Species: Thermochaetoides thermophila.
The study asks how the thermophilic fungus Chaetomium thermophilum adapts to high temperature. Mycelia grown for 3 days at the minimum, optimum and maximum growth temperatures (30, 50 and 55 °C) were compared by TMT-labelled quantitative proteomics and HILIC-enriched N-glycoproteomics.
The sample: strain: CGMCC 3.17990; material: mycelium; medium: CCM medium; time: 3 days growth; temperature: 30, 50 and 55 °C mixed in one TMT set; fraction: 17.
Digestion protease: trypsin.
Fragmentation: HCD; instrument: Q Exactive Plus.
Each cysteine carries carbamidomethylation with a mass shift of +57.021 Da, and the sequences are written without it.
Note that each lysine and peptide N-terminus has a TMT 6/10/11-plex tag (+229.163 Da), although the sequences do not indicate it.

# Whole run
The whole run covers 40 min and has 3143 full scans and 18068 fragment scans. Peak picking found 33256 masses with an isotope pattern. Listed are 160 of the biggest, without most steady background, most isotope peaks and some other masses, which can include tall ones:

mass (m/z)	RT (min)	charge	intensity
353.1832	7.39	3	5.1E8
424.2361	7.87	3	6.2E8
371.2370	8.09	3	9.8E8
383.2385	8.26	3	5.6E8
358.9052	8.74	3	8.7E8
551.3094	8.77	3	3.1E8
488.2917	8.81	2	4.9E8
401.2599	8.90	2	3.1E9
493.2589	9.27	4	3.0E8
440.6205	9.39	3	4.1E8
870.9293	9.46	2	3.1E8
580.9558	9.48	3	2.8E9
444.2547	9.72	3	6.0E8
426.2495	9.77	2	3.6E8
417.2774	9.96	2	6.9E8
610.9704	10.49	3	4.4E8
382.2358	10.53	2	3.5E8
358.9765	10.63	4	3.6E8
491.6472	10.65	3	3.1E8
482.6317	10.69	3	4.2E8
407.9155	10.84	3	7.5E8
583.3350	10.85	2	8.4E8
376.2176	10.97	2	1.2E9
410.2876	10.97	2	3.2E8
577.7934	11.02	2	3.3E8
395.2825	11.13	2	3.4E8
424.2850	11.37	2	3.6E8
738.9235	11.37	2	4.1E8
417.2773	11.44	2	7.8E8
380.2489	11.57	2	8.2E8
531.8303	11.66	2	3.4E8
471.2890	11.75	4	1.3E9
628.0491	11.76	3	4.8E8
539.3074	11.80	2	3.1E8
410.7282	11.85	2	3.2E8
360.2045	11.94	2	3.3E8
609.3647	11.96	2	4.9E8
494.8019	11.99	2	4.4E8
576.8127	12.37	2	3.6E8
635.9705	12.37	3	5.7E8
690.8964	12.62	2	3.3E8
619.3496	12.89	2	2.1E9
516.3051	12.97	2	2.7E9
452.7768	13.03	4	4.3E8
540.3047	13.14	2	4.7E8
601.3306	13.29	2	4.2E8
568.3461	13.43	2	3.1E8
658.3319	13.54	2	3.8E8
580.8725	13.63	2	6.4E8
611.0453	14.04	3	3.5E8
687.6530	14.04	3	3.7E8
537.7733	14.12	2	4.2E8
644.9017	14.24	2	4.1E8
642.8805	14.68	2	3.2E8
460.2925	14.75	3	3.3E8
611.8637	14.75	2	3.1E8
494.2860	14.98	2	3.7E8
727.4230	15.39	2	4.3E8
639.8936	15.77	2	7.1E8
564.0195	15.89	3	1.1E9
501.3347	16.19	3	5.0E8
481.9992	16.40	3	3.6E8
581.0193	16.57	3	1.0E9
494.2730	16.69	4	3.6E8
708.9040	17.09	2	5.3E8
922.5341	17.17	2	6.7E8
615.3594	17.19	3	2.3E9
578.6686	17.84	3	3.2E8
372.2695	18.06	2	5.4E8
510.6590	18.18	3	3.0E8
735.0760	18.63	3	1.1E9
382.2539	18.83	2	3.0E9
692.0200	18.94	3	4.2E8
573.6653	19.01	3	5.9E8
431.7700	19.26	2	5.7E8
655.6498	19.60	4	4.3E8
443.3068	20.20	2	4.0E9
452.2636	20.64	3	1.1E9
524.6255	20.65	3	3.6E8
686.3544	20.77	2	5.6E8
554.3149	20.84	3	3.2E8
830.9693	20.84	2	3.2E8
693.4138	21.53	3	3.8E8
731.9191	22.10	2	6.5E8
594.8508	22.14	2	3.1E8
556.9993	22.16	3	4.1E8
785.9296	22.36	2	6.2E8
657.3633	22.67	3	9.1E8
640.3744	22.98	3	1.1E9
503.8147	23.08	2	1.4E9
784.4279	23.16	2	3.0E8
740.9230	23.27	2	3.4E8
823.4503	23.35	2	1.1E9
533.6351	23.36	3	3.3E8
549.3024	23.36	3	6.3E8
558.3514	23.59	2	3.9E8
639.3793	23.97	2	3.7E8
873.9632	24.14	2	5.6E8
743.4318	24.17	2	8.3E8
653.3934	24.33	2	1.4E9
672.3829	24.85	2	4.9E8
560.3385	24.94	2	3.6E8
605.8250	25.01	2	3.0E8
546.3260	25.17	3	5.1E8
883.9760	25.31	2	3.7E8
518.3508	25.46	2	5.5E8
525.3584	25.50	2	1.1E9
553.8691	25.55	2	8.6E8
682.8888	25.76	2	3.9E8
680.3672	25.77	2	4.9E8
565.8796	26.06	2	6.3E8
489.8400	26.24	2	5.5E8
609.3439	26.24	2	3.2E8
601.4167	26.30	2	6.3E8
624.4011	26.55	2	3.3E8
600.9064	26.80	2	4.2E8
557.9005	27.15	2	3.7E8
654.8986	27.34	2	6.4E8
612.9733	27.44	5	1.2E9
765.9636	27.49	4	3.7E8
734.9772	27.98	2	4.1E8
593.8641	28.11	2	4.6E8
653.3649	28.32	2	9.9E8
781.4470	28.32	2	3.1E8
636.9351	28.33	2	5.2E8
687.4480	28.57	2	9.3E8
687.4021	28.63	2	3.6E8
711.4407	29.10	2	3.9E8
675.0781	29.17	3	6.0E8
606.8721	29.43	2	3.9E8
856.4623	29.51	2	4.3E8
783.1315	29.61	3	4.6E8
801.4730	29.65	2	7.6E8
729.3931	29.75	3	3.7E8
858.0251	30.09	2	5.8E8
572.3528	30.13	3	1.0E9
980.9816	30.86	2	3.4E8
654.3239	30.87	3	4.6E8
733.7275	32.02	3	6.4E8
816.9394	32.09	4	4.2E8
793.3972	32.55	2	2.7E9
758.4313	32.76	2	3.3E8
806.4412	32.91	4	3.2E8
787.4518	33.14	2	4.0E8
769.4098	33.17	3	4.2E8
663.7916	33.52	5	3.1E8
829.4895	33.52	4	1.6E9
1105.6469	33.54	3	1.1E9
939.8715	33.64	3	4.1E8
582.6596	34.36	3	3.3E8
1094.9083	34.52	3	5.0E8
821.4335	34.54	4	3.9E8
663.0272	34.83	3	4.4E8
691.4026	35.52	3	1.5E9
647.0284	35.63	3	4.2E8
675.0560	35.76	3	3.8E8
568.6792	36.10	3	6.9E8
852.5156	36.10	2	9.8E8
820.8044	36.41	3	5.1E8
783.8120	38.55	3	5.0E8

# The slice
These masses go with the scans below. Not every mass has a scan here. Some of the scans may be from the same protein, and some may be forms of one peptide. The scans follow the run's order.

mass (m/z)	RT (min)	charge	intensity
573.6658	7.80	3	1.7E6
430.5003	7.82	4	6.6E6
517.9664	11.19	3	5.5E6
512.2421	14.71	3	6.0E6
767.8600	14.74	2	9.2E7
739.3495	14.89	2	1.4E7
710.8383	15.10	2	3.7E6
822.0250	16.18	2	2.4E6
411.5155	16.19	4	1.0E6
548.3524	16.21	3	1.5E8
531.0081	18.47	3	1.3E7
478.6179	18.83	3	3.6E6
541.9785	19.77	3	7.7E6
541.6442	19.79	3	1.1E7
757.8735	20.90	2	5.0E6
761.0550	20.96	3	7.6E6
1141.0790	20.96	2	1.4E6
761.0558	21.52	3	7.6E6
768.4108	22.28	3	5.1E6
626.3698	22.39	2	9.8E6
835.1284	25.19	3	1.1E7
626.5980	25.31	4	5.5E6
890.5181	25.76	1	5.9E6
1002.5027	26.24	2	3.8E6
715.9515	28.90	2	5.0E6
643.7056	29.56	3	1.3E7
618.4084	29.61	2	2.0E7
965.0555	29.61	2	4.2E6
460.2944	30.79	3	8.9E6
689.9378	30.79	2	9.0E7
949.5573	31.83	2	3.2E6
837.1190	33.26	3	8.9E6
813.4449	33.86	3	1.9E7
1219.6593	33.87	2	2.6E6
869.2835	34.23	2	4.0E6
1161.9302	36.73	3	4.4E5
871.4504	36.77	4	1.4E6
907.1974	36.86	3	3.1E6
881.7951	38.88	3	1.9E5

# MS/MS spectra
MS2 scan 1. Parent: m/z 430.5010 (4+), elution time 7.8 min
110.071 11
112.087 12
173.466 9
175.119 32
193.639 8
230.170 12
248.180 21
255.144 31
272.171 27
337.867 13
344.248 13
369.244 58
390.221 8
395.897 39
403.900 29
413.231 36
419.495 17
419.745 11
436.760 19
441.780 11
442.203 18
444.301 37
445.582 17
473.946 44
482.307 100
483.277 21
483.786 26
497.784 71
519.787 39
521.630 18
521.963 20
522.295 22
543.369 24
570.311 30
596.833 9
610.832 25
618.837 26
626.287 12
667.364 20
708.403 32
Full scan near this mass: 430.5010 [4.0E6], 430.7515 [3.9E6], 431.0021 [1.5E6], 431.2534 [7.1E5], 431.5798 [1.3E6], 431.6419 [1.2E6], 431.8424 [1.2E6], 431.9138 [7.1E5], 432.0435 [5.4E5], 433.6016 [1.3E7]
Peak labels:
mz,ion
175.119,y(1)
272.171,y(2)
482.307,y(4)
708.403,y(6)
519.787,y(9)^2
570.311,y(10)^2
618.837,y(11)^2
667.364,y(12)^2
193.639,b(1)^2
337.867,b(7)^3
413.231,b(9)^3
445.582,b(10)^3
483.277,b(11)^3
255.144,y(2)-17
497.784,b(7)-17^2
610.832,b(9)-17^2
112.087,imm(R-17)
230.170,tag ion
Assignment: RPPTSSRPEPLPR, 99%

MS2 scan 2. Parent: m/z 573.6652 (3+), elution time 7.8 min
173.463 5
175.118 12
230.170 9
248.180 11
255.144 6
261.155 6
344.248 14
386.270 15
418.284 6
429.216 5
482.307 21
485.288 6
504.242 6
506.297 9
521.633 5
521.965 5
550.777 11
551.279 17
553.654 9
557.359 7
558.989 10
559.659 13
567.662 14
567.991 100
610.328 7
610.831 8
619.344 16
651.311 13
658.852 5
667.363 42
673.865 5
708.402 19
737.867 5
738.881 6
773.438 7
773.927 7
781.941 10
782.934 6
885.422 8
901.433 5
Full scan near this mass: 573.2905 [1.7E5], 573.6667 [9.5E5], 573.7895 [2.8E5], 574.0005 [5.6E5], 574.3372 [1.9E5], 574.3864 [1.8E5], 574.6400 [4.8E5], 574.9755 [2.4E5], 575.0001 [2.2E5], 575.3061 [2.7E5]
Same neutral mass as scan 1, at another charge and at about the same time. Recurring here: that scan's y(1), y(4), y(6) and y(12)^2.
Peak labels:
mz,ion
175.118,y(1)
482.307,y(4)
708.402,y(6)
667.363,y(12)^2
386.270,b(1)
506.297,b(7)^2
619.344,b(9)^2
255.144,y(2)-17
610.328,y(11)-17^2
658.852,y(12)-17^2
610.831,b(9)-17^2
567.662,precursor-18^3
567.991,precursor-17^3
230.170,tag ion
Assignment: RPPTSSRPEPLPR, 90%

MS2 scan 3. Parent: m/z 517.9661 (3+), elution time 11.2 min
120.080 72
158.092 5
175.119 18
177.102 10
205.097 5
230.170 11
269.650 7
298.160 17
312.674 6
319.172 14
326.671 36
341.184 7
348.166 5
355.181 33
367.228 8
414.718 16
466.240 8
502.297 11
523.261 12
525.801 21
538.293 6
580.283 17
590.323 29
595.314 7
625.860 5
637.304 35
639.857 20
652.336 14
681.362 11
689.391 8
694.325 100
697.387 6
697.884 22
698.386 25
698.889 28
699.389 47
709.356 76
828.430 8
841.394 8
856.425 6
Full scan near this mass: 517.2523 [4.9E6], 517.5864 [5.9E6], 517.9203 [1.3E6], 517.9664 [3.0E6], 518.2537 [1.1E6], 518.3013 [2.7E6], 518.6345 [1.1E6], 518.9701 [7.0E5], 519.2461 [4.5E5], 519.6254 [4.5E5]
Peak labels:
mz,ion
175.119,y(1)
502.297,y(4)
525.801,b(5)^2
590.323,b(6)^2
639.857,b(7)^2
689.391,b(8)^2
158.092,y(1)-17
230.170,tag ion
Assignment: KGYQDEVVR, 90%
Likely co-fragmented peptide: HGGGGGGFGGGGFGSR (3+), giving y(3) 319.172, y(4) 466.240, y(5) 523.261, b(4) 538.293, y(6) 580.283, b(5) 595.314, y(7) 637.304, b(6) 652.336, y(8) 694.325, b(7) 709.356, y(9) 841.394, b(8) 856.425

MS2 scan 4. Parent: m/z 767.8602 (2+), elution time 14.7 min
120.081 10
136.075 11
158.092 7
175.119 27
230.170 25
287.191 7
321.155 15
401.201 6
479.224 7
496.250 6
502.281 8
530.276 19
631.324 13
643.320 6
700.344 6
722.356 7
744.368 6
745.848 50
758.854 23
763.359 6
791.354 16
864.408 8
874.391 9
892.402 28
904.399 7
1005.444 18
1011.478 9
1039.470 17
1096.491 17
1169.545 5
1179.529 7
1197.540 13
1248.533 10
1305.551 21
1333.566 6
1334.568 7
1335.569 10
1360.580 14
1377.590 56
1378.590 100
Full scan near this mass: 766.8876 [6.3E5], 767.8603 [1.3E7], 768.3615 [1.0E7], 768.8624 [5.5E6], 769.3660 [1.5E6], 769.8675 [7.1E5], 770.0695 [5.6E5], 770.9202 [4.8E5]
Peak labels:
mz,ion
175.119,y(1)
496.250,y(4)
643.320,y(5)
744.368,y(6)
904.399,y(7)
1005.444,y(8)
1248.533,y(11)
287.191,b(1)
530.276,b(4)
631.324,b(5)
791.354,b(6)
892.402,b(7)
1039.470,b(8)
1096.491,b(9)
1197.540,b(10)
158.092,y(1)-17
321.155,y(2)-17
479.224,y(4)-17
874.391,b(7)-18
1179.529,b(10)-18
502.281,a(4)
763.359,a(6)
864.408,a(7)
1011.478,a(8)
1169.545,a(10)
758.854,precursor-18^2
120.081,imm(F)
136.075,imm(Y)
230.170,tag ion
Assignment: GGGETCTFGTYR, 99%

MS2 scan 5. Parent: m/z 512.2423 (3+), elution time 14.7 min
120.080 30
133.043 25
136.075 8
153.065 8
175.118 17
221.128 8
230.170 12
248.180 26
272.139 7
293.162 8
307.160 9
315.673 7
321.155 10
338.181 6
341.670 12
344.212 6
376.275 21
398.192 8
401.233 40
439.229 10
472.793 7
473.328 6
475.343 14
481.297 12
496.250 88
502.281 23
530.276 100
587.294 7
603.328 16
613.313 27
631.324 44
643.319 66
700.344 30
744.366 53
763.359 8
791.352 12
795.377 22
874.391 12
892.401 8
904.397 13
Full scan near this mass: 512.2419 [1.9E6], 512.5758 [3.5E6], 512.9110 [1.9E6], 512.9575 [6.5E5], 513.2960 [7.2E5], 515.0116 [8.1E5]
Same neutral mass as scan 4, in a different charge state and at about the same time. Recurring here: that scan's b(5), b(6), b(7), y(1), y(4), y(5), y(6) and y(7).
Peak labels:
mz,ion
175.118,y(1)
338.181,y(2)
439.229,y(3)
496.250,y(4)
643.319,y(5)
744.366,y(6)
904.397,y(7)
344.212,b(2)
401.233,b(3)
530.276,b(4)
631.324,b(5)
791.352,b(6)
892.401,b(7)
321.155,y(2)-17
613.313,b(5)-18
874.391,b(7)-18
502.281,a(4)
603.328,a(5)
763.359,a(6)
120.080,imm(F)
133.043,imm(C(cam))
136.075,imm(Y)
230.170,tag ion
Assignment: GGGETCTFGTYR, 99%

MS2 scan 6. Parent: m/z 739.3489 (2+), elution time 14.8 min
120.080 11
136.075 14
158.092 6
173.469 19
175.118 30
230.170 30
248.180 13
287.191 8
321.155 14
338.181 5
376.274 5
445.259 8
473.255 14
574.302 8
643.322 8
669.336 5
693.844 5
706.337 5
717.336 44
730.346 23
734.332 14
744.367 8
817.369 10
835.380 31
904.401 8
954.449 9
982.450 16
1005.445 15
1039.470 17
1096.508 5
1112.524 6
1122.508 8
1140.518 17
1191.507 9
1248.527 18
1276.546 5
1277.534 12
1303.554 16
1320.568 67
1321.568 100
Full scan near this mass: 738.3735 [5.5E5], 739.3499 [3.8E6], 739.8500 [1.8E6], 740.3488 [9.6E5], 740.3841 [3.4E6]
Relative to scan 5, this peptide measures about 57.02 Da lighter. Shared peaks include scan 5's y(1), y(2), y(5), y(6) and y(7). Moved by the same mass: scan 5's b(2) to 287.191 (b(1) here), b(4) to 473.255 (b(3) here), b(5) to 574.302 (b(4) here), b(6) to 734.332 (b(5) here), b(7) to 835.380 (b(6) here).
Peak labels:
mz,ion
175.118,y(1)
338.181,y(2)
643.322,y(5)
744.367,y(6)
904.401,y(7)
1005.445,y(8)
1191.507,y(10)
287.191,b(1)
473.255,b(3)
574.302,b(4)
734.332,b(5)
835.380,b(6)
982.450,b(7)
1039.470,b(8)
1140.518,b(9)
158.092,y(1)-17
321.155,y(2)-17
817.369,b(6)-18
1122.508,b(9)-18
445.259,a(3)
706.337,a(5)
954.449,a(7)
1112.524,a(9)
730.346,precursor-18^2
120.080,imm(F)
136.075,imm(Y)
230.170,tag ion
Assignment: GGETCTFGTYR, 99%

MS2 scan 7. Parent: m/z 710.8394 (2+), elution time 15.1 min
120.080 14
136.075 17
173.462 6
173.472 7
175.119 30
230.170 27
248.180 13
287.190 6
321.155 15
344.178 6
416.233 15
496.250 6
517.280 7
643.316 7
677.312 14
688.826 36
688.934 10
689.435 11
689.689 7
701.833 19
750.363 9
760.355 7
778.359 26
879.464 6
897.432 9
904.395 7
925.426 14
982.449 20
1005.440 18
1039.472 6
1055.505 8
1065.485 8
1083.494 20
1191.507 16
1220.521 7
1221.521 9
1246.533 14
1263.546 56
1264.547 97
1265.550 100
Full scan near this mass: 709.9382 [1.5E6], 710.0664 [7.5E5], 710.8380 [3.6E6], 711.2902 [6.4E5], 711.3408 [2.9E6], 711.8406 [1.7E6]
Relative to scan 6, the neutral mass is about 57.02 Da lighter. Recurring here: scan 6's b(1), y(1), y(5), y(7) and y(8). Shifted by that mass: scan 6's b(3) to 416.233 (b(2) here), b(4) to 517.280 (b(3) here), b(5) to 677.312 (b(4) here), b(6) to 778.359 (b(5) here), b(7) to 925.426 (b(6) here).
Peak labels:
mz,ion
175.119,y(1)
496.250,y(4)
643.316,y(5)
904.395,y(7)
1005.440,y(8)
287.190,b(1)
416.233,b(2)
517.280,b(3)
677.312,b(4)
778.359,b(5)
925.426,b(6)
982.449,b(7)
1083.494,b(8)
321.155,y(2)-17
1065.485,b(8)-18
750.363,a(5)
897.432,a(6)
1055.505,a(8)
701.833,precursor-18^2
120.080,imm(F)
136.075,imm(Y)
230.170,tag ion
Assignment: GETCTFGTYR, 99%

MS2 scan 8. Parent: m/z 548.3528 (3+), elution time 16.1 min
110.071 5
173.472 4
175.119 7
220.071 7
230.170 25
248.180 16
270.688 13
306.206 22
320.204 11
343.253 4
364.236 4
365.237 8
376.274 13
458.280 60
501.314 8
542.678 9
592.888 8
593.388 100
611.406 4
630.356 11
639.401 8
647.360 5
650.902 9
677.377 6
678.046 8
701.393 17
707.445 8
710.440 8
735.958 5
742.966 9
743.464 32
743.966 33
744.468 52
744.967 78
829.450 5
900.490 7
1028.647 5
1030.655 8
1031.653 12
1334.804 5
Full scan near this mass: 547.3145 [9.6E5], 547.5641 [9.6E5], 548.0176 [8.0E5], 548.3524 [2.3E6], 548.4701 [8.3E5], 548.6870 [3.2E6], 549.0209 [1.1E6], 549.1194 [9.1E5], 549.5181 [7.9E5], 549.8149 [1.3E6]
Peak labels:
mz,ion
376.274,y(1)
593.388,y(6)^2
650.902,y(7)^2
343.253,b(1)
458.280,b(2)
542.678,precursor-17^3
230.170,tag ion
Assignment: LDPQLNKK, 90%

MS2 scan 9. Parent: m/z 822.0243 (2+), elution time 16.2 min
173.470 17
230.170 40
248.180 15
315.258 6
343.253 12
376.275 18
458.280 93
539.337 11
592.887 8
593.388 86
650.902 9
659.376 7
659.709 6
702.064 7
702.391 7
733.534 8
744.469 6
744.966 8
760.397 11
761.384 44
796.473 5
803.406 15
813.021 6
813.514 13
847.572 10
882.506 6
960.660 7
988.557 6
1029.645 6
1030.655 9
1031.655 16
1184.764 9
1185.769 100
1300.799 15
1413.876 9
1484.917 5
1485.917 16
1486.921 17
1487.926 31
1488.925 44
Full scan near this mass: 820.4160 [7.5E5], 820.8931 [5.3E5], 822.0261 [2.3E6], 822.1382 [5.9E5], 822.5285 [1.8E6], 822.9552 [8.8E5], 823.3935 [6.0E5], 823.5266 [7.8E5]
Same neutral mass as scan 8, at another charge and at about the same time. Recurring here: that scan's b(1), b(2), y(1), y(6)^2 and y(7)^2.
Peak labels:
mz,ion
376.275,y(1)
733.534,y(2)
847.572,y(3)
960.660,y(4)
1185.769,y(6)
593.388,y(6)^2
1300.799,y(7)
650.902,y(7)^2
343.253,b(1)
458.280,b(2)
796.473,b(5)
315.258,a(1)
813.021,precursor-18^2
813.514,precursor-17^2
230.170,tag ion
Assignment: LDPQLNKK, 99%

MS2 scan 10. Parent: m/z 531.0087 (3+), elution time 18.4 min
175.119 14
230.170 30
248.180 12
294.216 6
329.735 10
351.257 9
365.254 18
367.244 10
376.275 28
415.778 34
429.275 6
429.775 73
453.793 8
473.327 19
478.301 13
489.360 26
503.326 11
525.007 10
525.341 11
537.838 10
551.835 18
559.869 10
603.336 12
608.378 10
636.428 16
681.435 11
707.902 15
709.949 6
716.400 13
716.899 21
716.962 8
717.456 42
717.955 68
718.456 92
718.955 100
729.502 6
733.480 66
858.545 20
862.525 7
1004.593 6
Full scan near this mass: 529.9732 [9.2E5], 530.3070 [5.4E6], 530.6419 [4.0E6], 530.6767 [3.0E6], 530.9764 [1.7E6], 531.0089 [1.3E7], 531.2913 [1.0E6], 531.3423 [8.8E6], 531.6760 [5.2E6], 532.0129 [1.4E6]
Peak labels:
mz,ion
376.275,y(1)
489.360,y(2)
636.428,y(3)
733.480,y(4)
367.244,y(4)^2
862.525,y(5)
1004.593,y(7)
294.216,b(1)^2
329.735,b(2)^2
729.502,b(3)
365.254,b(3)^2
858.545,b(4)
429.775,b(4)^2
478.301,b(5)^2
551.835,b(6)^2
608.378,b(7)^2
525.007,precursor-18^3
230.170,tag ion
525.341,precursor-18^3 isotope
Assignment: KAAEPFLK, 99%

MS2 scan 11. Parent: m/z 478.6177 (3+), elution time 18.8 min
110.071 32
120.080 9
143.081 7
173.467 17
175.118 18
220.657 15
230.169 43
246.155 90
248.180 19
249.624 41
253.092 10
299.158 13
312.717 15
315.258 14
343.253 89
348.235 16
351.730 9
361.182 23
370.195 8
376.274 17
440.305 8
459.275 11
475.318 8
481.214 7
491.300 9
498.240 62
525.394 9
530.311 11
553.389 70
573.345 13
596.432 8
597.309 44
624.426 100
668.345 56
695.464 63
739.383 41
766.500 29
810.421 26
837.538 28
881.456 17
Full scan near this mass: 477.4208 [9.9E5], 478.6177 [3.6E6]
Peak labels:
mz,ion
175.118,y(1)
246.155,y(2)
361.182,y(3)
498.240,y(4)
249.624,y(4)^2
597.309,y(5)
299.158,y(5)^2
668.345,y(6)
739.383,y(7)
370.195,y(7)^2
810.421,y(8)
881.456,y(9)
343.253,b(1)
440.305,b(2)
553.389,b(3)
624.426,b(4)
695.464,b(5)
766.500,b(6)
837.538,b(7)
481.214,y(4)-17
315.258,a(1)
525.394,a(3)
596.432,a(4)
143.081,internal AA
253.092,internal HD
110.071,imm(H)
230.169,tag ion
Assignment: IPLAAAAVHDAR, 99%

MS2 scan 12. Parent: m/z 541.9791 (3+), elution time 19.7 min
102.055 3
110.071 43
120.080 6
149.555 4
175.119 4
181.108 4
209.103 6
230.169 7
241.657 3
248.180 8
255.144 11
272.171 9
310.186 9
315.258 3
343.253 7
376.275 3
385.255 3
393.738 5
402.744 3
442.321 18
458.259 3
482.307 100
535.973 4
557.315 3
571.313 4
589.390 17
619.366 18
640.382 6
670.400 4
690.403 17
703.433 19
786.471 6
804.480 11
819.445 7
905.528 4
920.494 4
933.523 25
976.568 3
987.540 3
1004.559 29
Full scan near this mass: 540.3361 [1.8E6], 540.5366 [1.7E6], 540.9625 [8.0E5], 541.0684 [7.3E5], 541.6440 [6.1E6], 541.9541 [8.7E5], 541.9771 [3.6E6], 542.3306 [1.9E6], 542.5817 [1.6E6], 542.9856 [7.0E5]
Peak labels:
mz,ion
175.119,y(1)
619.366,y(5)
310.186,y(5)^2
920.494,y(8)
589.390,b(3)
703.433,b(5)
535.973,precursor-17^3
120.080,imm(F)
230.169,tag ion
Assignment: VFLGGVAMPFSLR via the M+1 peak, 20%; or PESQRLLLDAPR, 15%
More than one peptide fits the precursor and some of the fragments.

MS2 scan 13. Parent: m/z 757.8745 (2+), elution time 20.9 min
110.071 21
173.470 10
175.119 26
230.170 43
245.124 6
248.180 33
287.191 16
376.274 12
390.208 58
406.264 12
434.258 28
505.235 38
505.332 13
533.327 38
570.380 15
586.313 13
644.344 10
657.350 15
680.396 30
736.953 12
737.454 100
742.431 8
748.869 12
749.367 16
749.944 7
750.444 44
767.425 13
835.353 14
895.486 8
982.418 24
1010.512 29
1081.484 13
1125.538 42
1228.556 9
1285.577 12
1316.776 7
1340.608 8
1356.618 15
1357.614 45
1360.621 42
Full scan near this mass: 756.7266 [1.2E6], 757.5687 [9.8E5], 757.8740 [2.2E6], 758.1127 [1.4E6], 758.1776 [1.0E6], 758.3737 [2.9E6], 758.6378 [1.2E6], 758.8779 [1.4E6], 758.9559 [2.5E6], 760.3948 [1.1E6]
Peak labels:
mz,ion
175.119,y(1)
390.208,y(3)
505.235,y(4)
835.353,y(7)
982.418,y(8)
1081.484,y(9)
1228.556,y(10)
287.191,b(1)
434.258,b(2)
533.327,b(3)
680.396,b(4)
767.425,b(5)
895.486,b(6)
1010.512,b(7)
1125.538,b(8)
245.124,y(2)-17
406.264,a(2)
505.332,a(3)
748.869,precursor-18^2
749.367,precursor-17^2
230.170,tag ion
Assignment: GFVFSQDDQSR, 99%

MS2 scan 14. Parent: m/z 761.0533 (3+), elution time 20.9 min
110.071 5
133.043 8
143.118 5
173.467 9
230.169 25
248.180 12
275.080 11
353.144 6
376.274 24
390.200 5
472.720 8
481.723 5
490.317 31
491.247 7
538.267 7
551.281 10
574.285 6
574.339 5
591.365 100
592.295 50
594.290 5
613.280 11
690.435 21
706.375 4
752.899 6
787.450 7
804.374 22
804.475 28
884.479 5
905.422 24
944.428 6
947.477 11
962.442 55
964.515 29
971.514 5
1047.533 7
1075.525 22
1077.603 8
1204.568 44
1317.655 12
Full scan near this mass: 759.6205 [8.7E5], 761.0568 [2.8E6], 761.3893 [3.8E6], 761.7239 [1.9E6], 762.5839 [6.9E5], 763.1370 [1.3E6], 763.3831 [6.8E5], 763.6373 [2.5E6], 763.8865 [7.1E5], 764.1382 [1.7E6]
Peak labels:
mz,ion
376.274,y(1)
490.317,y(2)
591.365,y(3)
690.435,y(4)
804.475,y(5)
964.515,y(6)
390.200,b(1)
491.247,b(2)
592.295,b(3)
804.374,b(5)
905.422,b(6)
962.442,b(7)
1075.525,b(8)
1204.568,b(9)
1317.655,b(10)
574.339,y(3)-17
787.450,y(5)-17
947.477,y(6)-17
574.285,b(3)-18
944.428,b(7)-18
1047.533,a(8)
275.080,internal CN
613.280,internal PN(+0.98)TGIE
133.043,imm(C(cam))
230.169,tag ion
Assignment: CTTPN(+0.98)TGIEICNVTNK, 98%

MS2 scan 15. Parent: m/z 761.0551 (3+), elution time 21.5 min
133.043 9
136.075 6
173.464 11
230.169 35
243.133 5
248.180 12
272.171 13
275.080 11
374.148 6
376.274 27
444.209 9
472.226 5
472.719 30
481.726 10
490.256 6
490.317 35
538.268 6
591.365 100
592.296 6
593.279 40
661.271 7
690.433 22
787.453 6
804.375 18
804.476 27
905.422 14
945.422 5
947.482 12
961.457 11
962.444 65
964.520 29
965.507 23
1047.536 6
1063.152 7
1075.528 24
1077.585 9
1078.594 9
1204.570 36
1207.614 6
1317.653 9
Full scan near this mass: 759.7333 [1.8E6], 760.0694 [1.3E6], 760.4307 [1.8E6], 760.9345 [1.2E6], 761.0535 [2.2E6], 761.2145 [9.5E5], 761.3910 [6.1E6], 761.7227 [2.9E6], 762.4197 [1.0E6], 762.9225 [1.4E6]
The same precursor as scan 14. Recurring here: that scan's b(8), b(9), b(10), y(1), y(2), y(3), y(4) and y(5).
Peak labels:
mz,ion
376.274,y(1)
490.317,y(2)
591.365,y(3)
690.433,y(4)
804.476,y(5)
1077.585,y(7)
592.296,b(3)
804.375,b(5)
905.422,b(6)
962.444,b(7)
1075.528,b(8)
1204.570,b(9)
1317.653,b(10)
787.453,y(5)-17
947.482,y(6)-17
945.422,b(7)-17
1047.536,a(8)
243.133,internal IE
275.080,internal CN
374.148,internal CNV
133.043,imm(C(cam))
230.169,tag ion
1078.594,y(7) isotope
Assignment: CTTPN(+0.98)TGIEICNVTNK, 90%

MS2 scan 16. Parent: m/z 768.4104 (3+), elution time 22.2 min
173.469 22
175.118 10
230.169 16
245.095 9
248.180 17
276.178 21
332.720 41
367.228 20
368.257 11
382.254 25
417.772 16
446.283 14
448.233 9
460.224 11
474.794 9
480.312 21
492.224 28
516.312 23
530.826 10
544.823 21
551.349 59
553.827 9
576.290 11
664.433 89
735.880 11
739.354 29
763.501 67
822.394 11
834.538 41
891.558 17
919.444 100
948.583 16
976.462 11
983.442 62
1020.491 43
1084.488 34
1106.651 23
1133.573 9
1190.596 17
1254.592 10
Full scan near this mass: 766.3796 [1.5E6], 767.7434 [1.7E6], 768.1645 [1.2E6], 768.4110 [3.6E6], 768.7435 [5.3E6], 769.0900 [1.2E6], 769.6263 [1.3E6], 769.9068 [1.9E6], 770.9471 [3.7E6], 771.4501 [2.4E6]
Peak labels:
mz,ion
175.118,y(1)
448.233,y(3)
576.290,y(4)
739.354,y(5)
983.442,y(7)
492.224,y(7)^2
1084.488,y(8)
1254.592,y(10)
367.228,b(1)
480.312,b(2)
551.349,b(3)
276.178,b(3)^2
664.433,b(4)
332.720,b(4)^2
763.501,b(5)
382.254,b(5)^2
834.538,b(6)
417.772,b(6)^2
891.558,b(7)
446.283,b(7)^2
948.583,b(8)
474.794,b(8)^2
1106.651,b(10)
553.827,b(10)^2
822.394,y(6)-64
919.444,y(7)-64
460.224,y(7)-64^2
1020.491,y(8)-64
1133.573,y(9)-64
1190.596,y(10)-64
516.312,b(9)-18^2
544.823,b(10)-18^2
245.095,internal PM(+15.99)
230.169,tag ion
Assignment: HIALVAGGTGITPM(+15.99)YQLCR, 99%

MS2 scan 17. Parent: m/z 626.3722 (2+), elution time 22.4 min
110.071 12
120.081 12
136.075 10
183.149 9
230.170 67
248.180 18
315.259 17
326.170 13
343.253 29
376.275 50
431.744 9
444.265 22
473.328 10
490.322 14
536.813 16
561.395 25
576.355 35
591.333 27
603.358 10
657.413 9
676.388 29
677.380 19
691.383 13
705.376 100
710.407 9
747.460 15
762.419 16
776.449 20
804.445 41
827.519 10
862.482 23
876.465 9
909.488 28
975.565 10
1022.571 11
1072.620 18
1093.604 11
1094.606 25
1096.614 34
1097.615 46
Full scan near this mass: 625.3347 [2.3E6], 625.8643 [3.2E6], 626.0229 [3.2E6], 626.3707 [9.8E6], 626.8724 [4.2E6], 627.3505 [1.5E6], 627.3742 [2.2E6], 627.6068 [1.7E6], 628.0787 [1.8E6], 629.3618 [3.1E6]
Peak labels:
mz,ion
376.275,y(1)
576.355,y(3)
691.383,y(4)
762.419,y(5)
909.488,y(6)
343.253,b(1)
490.322,b(2)
676.388,b(4)
876.465,b(6)
315.259,a(1)
120.081,imm(F)
230.170,tag ion
Assignment: LFADAEK, 85%

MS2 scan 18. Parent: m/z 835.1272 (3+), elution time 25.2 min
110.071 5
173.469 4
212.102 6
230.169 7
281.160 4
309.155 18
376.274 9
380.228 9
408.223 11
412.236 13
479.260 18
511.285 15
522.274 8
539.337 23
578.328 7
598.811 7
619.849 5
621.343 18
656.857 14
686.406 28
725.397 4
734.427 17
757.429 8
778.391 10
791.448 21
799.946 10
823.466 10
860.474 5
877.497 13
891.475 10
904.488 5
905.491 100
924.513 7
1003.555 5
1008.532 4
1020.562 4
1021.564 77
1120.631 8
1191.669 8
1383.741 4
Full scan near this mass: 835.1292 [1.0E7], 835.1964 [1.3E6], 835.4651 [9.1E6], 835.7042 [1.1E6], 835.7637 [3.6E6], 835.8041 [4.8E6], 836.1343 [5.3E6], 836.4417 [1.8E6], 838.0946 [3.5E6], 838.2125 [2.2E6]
Peak labels:
mz,ion
376.274,y(1)
539.337,y(2)
686.406,y(3)
823.466,y(4)
412.236,y(4)^2
924.513,y(5)
1021.564,y(6)
511.285,y(6)^2
1120.631,y(7)
1191.669,y(8)
799.946,y(12)^2
522.274,b(2)
621.343,b(3)
734.427,b(4)
791.448,b(5)
905.491,b(6)
1383.741,b(11)
1003.555,y(6)-18
877.497,a(6)
212.102,internal NP
309.155,internal NPP
408.223,internal PPNV
479.260,internal PPNVA
578.328,internal PPNVAV
110.071,imm(H)
230.169,tag ion
Assignment: YEVIGNPPNVAVPTHFYK, 99%

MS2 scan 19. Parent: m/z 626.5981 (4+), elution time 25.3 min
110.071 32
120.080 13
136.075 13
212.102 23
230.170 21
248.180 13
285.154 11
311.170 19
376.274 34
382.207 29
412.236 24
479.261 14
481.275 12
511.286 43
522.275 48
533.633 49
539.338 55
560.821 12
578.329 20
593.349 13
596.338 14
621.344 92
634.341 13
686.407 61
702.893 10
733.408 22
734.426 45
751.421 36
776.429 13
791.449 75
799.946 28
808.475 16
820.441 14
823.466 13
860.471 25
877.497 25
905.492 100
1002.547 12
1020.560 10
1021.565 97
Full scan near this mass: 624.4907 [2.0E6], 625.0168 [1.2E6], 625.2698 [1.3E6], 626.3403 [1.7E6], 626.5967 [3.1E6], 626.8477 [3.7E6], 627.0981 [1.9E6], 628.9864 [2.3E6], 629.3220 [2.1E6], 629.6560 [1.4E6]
The same neutral mass as scan 18, in a different charge state and at about the same time. Recurring here: that scan's y(1), y(2), y(3), y(4), y(4)^2, y(6), y(6)^2 and y(12)^2.
Peak labels:
mz,ion
376.274,y(1)
539.338,y(2)
686.407,y(3)
823.466,y(4)
412.236,y(4)^2
1021.565,y(6)
511.286,y(6)^2
560.821,y(7)^2
596.338,y(8)^2
702.893,y(10)^2
751.421,y(11)^2
799.946,y(12)^2
533.633,y(12)^3
522.275,b(2)
621.344,b(3)
734.426,b(4)
791.449,b(5)
905.492,b(6)
1002.547,b(7)
593.349,a(3)
877.497,a(6)
212.102,internal NP
285.154,internal IGN
311.170,internal PNV
382.207,internal IGNP
479.261,internal PPNVA
481.275,internal PNVAV
578.329,internal PPNVAV
110.071,imm(H)
120.080,imm(F)
136.075,imm(Y)
230.170,tag ion
Assignment: YEVIGNPPNVAVPTHFYK, 99%

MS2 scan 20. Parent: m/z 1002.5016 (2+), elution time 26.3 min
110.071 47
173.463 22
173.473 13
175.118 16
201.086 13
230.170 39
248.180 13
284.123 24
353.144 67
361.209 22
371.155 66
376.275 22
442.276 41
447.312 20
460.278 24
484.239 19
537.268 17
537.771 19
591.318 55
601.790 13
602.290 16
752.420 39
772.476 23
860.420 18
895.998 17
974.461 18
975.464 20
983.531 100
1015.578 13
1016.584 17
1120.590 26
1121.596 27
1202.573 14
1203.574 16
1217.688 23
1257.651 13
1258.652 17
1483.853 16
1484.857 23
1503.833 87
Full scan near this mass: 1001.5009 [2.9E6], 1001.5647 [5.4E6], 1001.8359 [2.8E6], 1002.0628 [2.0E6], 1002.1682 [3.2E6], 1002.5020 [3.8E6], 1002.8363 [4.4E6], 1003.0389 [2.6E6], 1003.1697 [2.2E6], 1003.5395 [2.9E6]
Peak labels: none made
Assignment: no peptide assigned

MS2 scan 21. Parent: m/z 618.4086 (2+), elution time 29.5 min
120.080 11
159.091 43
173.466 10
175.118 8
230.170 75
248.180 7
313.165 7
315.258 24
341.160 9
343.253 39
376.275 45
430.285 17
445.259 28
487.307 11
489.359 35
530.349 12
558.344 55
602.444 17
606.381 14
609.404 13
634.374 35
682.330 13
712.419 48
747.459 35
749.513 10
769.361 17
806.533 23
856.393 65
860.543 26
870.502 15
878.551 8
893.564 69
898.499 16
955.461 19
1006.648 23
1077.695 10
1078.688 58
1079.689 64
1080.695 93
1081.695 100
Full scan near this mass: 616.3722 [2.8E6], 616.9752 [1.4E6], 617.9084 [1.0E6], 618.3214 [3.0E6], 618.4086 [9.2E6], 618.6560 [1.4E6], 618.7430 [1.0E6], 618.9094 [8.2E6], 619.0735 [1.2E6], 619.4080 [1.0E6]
Peak labels:
mz,ion
376.275,y(1)
489.359,y(2)
602.444,y(3)
749.513,y(4)
806.533,y(5)
893.564,y(6)
343.253,b(1)
430.285,b(2)
487.307,b(3)
634.374,b(4)
747.459,b(5)
860.543,b(6)
315.258,a(1)
606.381,a(4)
609.404,precursor-18^2
120.080,imm(F)
230.170,tag ion
Assignment: LSGFILK, 99%

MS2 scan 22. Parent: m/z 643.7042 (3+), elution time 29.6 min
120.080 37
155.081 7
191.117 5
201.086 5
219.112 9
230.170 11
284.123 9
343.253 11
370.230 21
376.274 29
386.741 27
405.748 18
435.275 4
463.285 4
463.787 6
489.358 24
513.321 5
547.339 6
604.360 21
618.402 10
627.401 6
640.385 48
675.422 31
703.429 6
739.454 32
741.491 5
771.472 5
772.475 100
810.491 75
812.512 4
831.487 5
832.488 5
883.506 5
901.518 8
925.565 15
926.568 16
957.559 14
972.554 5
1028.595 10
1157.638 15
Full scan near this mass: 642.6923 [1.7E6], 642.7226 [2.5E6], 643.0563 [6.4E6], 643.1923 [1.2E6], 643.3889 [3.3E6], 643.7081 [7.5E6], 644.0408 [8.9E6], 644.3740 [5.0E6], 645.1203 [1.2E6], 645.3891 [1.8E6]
Peak labels:
mz,ion
376.274,y(1)
489.358,y(2)
618.402,y(3)
675.422,y(4)
772.475,y(5)
386.741,y(5)^2
901.518,y(6)
972.554,y(7)
343.253,b(1)
640.385,b(4)
739.454,b(5)
810.491,b(6)
957.559,b(7)
1028.595,b(8)
1157.638,b(9)
883.506,y(6)-18
155.081,internal PG
191.117,internal AF-28
201.086,internal AE
219.112,internal AF
284.123,internal EPG
120.080,imm(F)
230.170,tag ion
Assignment: LPAEVAFAEPGELK, 99%
Likely co-fragmented peptide: GILGGIAGGVAGAVGGNK (3+), giving y(3) 547.339, y(4) 604.360, b(5) 627.401, y(5) 703.429, y(7) 831.487, b(9) 925.565

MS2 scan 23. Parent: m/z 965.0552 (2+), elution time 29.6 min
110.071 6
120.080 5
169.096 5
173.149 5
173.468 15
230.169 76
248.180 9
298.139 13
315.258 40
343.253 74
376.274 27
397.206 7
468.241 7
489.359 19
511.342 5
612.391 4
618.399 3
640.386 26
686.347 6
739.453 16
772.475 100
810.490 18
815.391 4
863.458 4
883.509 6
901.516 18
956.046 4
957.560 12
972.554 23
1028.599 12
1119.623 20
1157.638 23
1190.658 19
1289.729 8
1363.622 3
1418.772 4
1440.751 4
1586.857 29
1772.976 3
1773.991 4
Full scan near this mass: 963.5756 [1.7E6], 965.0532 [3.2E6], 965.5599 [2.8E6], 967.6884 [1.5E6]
Same neutral mass as scan 22, at another charge and at about the same time. The peaks in common include scan 22's b(8), b(9), y(1), y(2), y(3), y(5), y(6) and y(7).
Peak labels:
mz,ion
376.274,y(1)
489.359,y(2)
618.399,y(3)
772.475,y(5)
901.516,y(6)
972.554,y(7)
1119.623,y(8)
1190.658,y(9)
1289.729,y(10)
1418.772,y(11)
1586.857,y(13)
343.253,b(1)
511.342,b(3)
640.386,b(4)
739.453,b(5)
810.490,b(6)
957.560,b(7)
1028.599,b(8)
1157.638,b(9)
1440.751,b(12)
883.509,y(6)-18
315.258,a(1)
612.391,a(4)
956.046,precursor-18^2
169.096,internal PA
298.139,internal PAE
397.206,internal PAEV
468.241,internal PAEVA
120.080,imm(F)
230.169,tag ion
Assignment: LPAEVAFAEPGELK, 99%

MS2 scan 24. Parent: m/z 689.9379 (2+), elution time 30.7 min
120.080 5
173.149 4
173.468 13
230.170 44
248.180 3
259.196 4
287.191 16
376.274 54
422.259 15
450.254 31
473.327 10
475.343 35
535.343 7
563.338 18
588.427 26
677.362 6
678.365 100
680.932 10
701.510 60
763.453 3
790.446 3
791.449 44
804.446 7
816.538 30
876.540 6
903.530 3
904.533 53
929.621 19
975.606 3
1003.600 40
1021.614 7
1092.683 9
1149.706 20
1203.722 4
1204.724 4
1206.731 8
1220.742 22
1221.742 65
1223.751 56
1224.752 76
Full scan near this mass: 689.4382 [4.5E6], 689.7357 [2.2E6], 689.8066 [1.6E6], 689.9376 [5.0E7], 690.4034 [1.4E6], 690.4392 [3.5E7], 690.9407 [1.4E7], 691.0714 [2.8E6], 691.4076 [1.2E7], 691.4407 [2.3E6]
Peak labels:
mz,ion
376.274,y(1)
475.343,y(2)
588.427,y(3)
701.510,y(4)
816.538,y(5)
929.621,y(6)
1092.683,y(7)
287.191,b(1)
450.254,b(2)
563.338,b(3)
678.365,b(4)
791.449,b(5)
904.533,b(6)
1003.600,b(7)
259.196,a(1)
422.259,a(2)
535.343,a(3)
763.453,a(5)
876.540,a(6)
975.606,a(7)
680.932,precursor-18^2
230.170,tag ion
Assignment: GYIDLLVK, 99%

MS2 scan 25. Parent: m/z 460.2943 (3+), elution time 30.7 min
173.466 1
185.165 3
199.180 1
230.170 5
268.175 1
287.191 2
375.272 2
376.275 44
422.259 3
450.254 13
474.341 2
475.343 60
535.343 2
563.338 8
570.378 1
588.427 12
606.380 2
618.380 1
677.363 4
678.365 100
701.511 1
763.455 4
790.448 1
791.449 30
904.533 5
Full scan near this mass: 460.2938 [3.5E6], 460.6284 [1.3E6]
The same neutral mass as scan 24, in a different charge state and at about the same time. Recurring here: scan 24's b(3), b(4), b(5), b(6), y(1), y(2), y(3) and y(4).
Peak labels:
mz,ion
376.275,y(1)
475.343,y(2)
588.427,y(3)
701.511,y(4)
287.191,b(1)
450.254,b(2)
563.338,b(3)
678.365,b(4)
791.449,b(5)
904.533,b(6)
422.259,a(2)
535.343,a(3)
763.455,a(5)
230.170,tag ion
Assignment: GYIDLLVK, 99%

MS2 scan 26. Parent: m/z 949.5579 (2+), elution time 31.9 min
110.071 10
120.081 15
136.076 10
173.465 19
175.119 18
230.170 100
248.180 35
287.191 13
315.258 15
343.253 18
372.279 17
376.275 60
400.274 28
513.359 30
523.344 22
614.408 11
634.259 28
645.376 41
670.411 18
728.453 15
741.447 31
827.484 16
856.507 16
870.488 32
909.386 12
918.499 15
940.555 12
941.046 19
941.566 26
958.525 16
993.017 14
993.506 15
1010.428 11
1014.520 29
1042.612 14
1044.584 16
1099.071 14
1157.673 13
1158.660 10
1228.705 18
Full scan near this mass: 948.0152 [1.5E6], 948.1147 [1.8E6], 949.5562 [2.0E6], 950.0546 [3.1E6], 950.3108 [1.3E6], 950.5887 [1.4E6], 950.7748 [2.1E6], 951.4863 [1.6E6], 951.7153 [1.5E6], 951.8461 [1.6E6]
Peak labels:
mz,ion
376.275,y(1)
523.344,y(2)
670.411,y(3)
741.447,y(4)
941.566,y(6)
1042.612,y(7)
287.191,b(1)
400.274,b(2)
513.359,b(3)
614.408,b(4)
728.453,b(5)
856.507,b(6)
1044.584,b(8)
1157.673,b(9)
1228.705,b(10)
372.279,a(2)
940.555,precursor-18^2
941.046,precursor-17^2
120.081,imm(F)
230.170,tag ion
Assignment: GILTNQTSIAFFK, 99%

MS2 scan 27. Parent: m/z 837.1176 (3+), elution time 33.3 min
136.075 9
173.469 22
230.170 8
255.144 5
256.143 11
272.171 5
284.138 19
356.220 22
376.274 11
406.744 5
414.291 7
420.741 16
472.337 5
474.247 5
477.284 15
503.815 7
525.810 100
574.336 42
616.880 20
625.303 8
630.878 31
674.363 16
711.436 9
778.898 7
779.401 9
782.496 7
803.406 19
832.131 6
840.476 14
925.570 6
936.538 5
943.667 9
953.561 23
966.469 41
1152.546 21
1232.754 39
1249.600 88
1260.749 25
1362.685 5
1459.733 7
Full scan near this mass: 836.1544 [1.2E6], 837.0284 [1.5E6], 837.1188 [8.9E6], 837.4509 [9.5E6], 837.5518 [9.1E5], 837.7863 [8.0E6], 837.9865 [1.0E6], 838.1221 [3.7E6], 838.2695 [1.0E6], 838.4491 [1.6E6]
Peak labels:
mz,ion
272.171,y(2)
474.247,y(4)
674.363,y(6)
803.406,y(7)
966.469,y(8)
1152.546,y(9)
1249.600,y(10)
625.303,y(10)^2
1362.685,y(11)
1459.733,y(12)
778.898,y(13)^2
711.436,b(4)
356.220,b(4)^2
840.476,b(5)
420.741,b(5)^2
953.561,b(6)
477.284,b(6)^2
525.810,b(7)^2
574.336,b(8)^2
1260.749,b(9)
630.878,b(9)^2
255.144,y(2)-17
936.538,b(6)-17
925.570,a(6)
1232.754,a(9)
256.143,internal PW-28
284.138,internal PW
136.075,imm(Y)
230.170,tag ion
779.401,y(13)^2 isotope
Assignment: LRPDELPPIPWYESLAMPR, 99%

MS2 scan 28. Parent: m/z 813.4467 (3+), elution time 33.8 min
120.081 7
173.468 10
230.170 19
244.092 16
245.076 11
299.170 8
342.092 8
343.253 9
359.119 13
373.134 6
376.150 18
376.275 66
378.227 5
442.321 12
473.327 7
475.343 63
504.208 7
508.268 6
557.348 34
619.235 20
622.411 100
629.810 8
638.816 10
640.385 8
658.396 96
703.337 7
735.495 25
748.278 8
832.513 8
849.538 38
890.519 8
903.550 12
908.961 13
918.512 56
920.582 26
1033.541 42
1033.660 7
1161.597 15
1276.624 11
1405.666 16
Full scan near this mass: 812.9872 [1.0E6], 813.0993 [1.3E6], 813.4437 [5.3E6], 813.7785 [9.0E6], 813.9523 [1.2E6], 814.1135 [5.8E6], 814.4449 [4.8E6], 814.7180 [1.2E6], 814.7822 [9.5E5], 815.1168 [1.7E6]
Peak labels:
mz,ion
376.275,y(1)
475.343,y(2)
622.411,y(3)
735.495,y(4)
849.538,y(5)
920.582,y(6)
1033.660,y(7)
343.253,b(1)
442.321,b(2)
557.348,b(3)
658.396,b(4)
918.512,b(6)
1033.541,b(7)
1161.597,b(8)
1276.624,b(9)
1405.666,b(10)
832.513,y(5)-17
903.550,y(6)-17
640.385,b(4)-18
890.519,a(6)
244.092,internal DQ
245.076,internal DE
299.170,internal LAN
359.119,internal DQD
373.134,internal QDE
376.150,internal PYD
504.208,internal PYDQ
619.235,internal PYDQD
748.278,internal PYDQDE
120.081,imm(F)
230.170,tag ion
Assignment: IVDTPYDQDELANLFVK, 99%

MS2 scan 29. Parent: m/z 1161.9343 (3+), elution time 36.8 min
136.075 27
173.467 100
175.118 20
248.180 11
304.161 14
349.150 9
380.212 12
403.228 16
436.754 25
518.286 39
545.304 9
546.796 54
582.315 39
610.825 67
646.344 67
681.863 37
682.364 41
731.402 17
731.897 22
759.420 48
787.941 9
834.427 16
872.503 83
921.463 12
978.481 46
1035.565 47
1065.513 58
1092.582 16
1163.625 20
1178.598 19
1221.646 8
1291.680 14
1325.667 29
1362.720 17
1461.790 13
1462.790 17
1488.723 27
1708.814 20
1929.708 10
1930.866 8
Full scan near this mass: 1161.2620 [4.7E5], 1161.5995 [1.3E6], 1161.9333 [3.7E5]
Peak labels:
mz,ion
175.118,y(1)
304.161,y(2)
403.228,y(3)
545.304,y(5)
834.427,y(8)
921.463,y(9)
978.481,y(10)
1065.513,y(11)
1178.598,y(12)
1325.667,y(13)
1488.723,y(14)
1708.814,y(16)
759.420,b(6)
872.503,b(7)
1035.565,b(8)
1092.582,b(9)
1163.625,b(10)
1291.680,b(12)
1362.720,b(13)
1461.790,b(14)
349.150,internal YGAG
136.075,imm(Y)
1462.790,b(14) isotope
Assignment: SGSNALLYGAGAAVLAGAGYYFLSGSSTTAAVER via the M+2 peak, 99%

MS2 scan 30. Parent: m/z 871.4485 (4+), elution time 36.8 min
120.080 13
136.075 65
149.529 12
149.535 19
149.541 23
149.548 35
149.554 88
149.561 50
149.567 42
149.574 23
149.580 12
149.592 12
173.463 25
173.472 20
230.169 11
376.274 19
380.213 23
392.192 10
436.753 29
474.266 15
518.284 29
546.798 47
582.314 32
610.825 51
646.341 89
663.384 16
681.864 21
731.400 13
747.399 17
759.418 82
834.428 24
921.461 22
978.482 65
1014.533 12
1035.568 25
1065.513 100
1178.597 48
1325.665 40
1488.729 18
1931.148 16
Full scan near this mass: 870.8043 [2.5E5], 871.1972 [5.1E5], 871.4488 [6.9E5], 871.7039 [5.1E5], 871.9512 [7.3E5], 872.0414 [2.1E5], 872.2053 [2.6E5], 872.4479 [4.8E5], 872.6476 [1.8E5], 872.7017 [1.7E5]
Peak labels:
mz,ion
474.266,y(4)
747.399,y(7)
834.428,y(8)
921.461,y(9)
978.482,y(10)
1065.513,y(11)
1178.597,y(12)
1325.665,y(13)
1488.729,y(14)
646.341,b(5)
759.418,b(6)
1035.568,b(8)
120.080,imm(F)
136.075,imm(Y)
230.169,tag ion
Assignment: SGSNALLYGAGAAVLAGAGYYFLSGSSTTAAVER via the M+1 peak, 90%

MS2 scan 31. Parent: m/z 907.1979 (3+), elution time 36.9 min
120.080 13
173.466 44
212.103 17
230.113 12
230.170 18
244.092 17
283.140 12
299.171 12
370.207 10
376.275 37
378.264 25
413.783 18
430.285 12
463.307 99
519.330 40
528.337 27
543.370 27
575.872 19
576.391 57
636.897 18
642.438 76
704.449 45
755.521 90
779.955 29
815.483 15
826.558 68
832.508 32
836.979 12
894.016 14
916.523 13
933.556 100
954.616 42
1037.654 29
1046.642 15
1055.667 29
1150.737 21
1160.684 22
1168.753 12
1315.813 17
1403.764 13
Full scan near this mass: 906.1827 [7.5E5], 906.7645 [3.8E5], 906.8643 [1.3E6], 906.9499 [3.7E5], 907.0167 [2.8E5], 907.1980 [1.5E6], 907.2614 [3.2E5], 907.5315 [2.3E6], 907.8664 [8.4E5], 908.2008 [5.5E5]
Peak labels:
mz,ion
376.275,y(1)
463.307,y(2)
576.391,y(3)
704.449,y(4)
832.508,y(5)
933.556,y(6)
1046.642,y(7)
1160.684,y(8)
1403.764,y(10)
430.285,b(2)
543.370,b(3)
642.438,b(4)
755.521,b(5)
826.558,b(6)
954.616,b(7)
1055.667,b(8)
1168.753,b(9)
1315.813,b(10)
815.483,y(5)-17
916.523,y(6)-17
1037.654,b(8)-18
1150.737,b(9)-18
212.103,internal QT-18
230.113,internal QT
244.092,internal NE
370.207,internal QQI
120.080,imm(F)
230.170,tag ion
Assignment: TVLVLAQTLFNENITQQISK via the M+1 peak, 99%

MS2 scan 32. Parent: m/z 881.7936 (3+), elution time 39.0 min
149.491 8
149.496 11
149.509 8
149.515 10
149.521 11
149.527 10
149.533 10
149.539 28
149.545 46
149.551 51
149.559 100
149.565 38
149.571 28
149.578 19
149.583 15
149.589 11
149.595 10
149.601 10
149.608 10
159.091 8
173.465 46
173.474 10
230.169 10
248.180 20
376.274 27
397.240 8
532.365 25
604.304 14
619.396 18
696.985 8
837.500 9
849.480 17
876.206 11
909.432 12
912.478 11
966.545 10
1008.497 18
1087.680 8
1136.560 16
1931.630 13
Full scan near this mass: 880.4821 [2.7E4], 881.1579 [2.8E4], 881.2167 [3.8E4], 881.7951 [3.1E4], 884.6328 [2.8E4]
Peak labels: none made
Assignment: no peptide assigned

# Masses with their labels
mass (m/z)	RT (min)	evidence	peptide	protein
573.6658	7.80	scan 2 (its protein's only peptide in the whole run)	RPPTSSRPEPLPR	non-specific serine/threonine protein kinase (G0SA62) (rests on one peptide)
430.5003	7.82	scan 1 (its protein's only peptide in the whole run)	RPPTSSRPEPLPR	non-specific serine/threonine protein kinase (G0SA62) (rests on one peptide)
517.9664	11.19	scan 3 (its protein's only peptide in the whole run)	KGYQDEVVR	Nitronate monooxygenase domain-containing protein (G0SI66) (rests on one peptide)
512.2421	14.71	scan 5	GGGETCTFGTYR	C3H1-type domain-containing protein (G0S2U2)
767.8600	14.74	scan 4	GGGETCTFGTYR	C3H1-type domain-containing protein (G0S2U2)
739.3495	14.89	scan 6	GGETCTFGTYR	C3H1-type domain-containing protein (G0S2U2)
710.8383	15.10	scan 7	GETCTFGTYR	C3H1-type domain-containing protein (G0S2U2)
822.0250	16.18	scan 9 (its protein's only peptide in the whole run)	LDPQLNKK	Putative 60S ribosomal protein (G0SD68) (rests on one peptide)
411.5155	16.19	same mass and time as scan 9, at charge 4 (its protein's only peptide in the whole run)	LDPQLNKK	Putative 60S ribosomal protein (G0SD68) (rests on one peptide)
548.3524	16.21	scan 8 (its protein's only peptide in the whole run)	LDPQLNKK	Putative 60S ribosomal protein (G0SD68) (rests on one peptide)
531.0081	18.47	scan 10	KAAEPFLK	Eukaryotic translation initiation factor 5-like protein (G0S5E7)
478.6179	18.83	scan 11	IPLAAAAVHDAR	TRM5
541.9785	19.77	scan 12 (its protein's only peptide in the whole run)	VFLGGVAMPFSLR via the M+1 peak (only a guess)	Alpha/beta hydrolase fold-3 domain-containing protein (G0SA82), if the peptide is right (rests on one peptide)
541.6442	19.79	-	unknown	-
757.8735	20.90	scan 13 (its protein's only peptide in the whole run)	GFVFSQDDQSR	CASTOR ACT domain-containing protein (G0S838) (rests on one peptide)
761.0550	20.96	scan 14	CTTPN(+0.98)TGIEICNVTNK	C3H1-type domain-containing protein (G0S2U2)
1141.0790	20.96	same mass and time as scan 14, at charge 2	CTTPN(+0.98)TGIEICNVTNK	C3H1-type domain-containing protein (G0S2U2)
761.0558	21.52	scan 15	CTTPN(+0.98)TGIEICNVTNK	C3H1-type domain-containing protein (G0S2U2)
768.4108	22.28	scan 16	HIALVAGGTGITPM(+15.99)YQLCR	NADH-cytochrome b5 reductase (G0SF05)
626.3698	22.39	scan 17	LFADAEK	Vesicular-fusion protein SEC18 (G0RYH0)
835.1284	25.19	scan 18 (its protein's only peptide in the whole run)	YEVIGNPPNVAVPTHFYK	Endonuclease (G0SHB9) (rests on one peptide)
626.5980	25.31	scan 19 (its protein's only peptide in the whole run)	YEVIGNPPNVAVPTHFYK	Endonuclease (G0SHB9) (rests on one peptide)
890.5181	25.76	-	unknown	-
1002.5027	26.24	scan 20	unknown	-
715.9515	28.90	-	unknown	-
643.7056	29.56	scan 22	LPAEVAFAEPGELK	TRM5
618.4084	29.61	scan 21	LSGFILK	Eukaryotic translation initiation factor 5-like protein (G0S5E7)
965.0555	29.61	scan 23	LPAEVAFAEPGELK	TRM5
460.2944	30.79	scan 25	GYIDLLVK	NADH-cytochrome b5 reductase (G0SF05)
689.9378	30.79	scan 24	GYIDLLVK	NADH-cytochrome b5 reductase (G0SF05)
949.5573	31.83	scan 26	GILTNQTSIAFFK	Vesicular-fusion protein SEC18 (G0RYH0)
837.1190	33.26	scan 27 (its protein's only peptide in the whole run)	LRPDELPPIPWYESLAMPR	Uncharacterized protein (G0SH55) (rests on one peptide)
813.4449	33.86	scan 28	IVDTPYDQDELANLFVK	Vesicular-fusion protein SEC18 (G0RYH0)
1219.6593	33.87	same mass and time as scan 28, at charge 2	IVDTPYDQDELANLFVK	Vesicular-fusion protein SEC18 (G0RYH0)
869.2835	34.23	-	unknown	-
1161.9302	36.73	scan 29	SGSNALLYGAGAAVLAGAGYYFLSGSSTTAAVER via the M+2 peak	NADH-cytochrome b5 reductase (G0SF05)
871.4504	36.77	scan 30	SGSNALLYGAGAAVLAGAGYYFLSGSSTTAAVER via the M+1 peak	NADH-cytochrome b5 reductase (G0SF05)
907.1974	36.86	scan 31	TVLVLAQTLFNENITQQISK via the M+1 peak	Eukaryotic translation initiation factor 5-like protein (G0S5E7)
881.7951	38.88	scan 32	unknown	-

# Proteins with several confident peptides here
- Scans 4, 5, 6, 7, 14 and 15: 4 peptides of C3H1-type domain-containing protein (CTHT_0018490, G0S2U2, Chaetomium thermophilum). These scans cover residues 32-59 of its 162 residues.
- Scans 10, 21 and 31: 3 peptides of Eukaryotic translation initiation factor 5-like protein (CTHT_0024540, G0S5E7, Chaetomium thermophilum). These scans cover residues 137-143, 311-330 and 410-417 of its 433 residues.
- Scans 11, 22 and 23: 2 peptides of tRNA (guanine(37)-N1)-methyltransferase (TRM5, G0SEU7, Chaetomium thermophilum). These scans cover residues 405-416 and 877-890 of its 903 residues.
- Scans 16, 24, 25, 29 and 30: 3 peptides of NADH-cytochrome b5 reductase (CTHT_0060350, G0SF05, Chaetomium thermophilum). These scans cover residues 35-68, 164-171 and 209-227 of its 349 residues.
- Scans 17, 26 and 28: 3 peptides of Vesicular-fusion protein SEC18 (CTHT_0006660, G0RYH0, Chaetomium thermophilum). These scans cover residues 234-250, 302-314 and 431-437 of its 900 residues.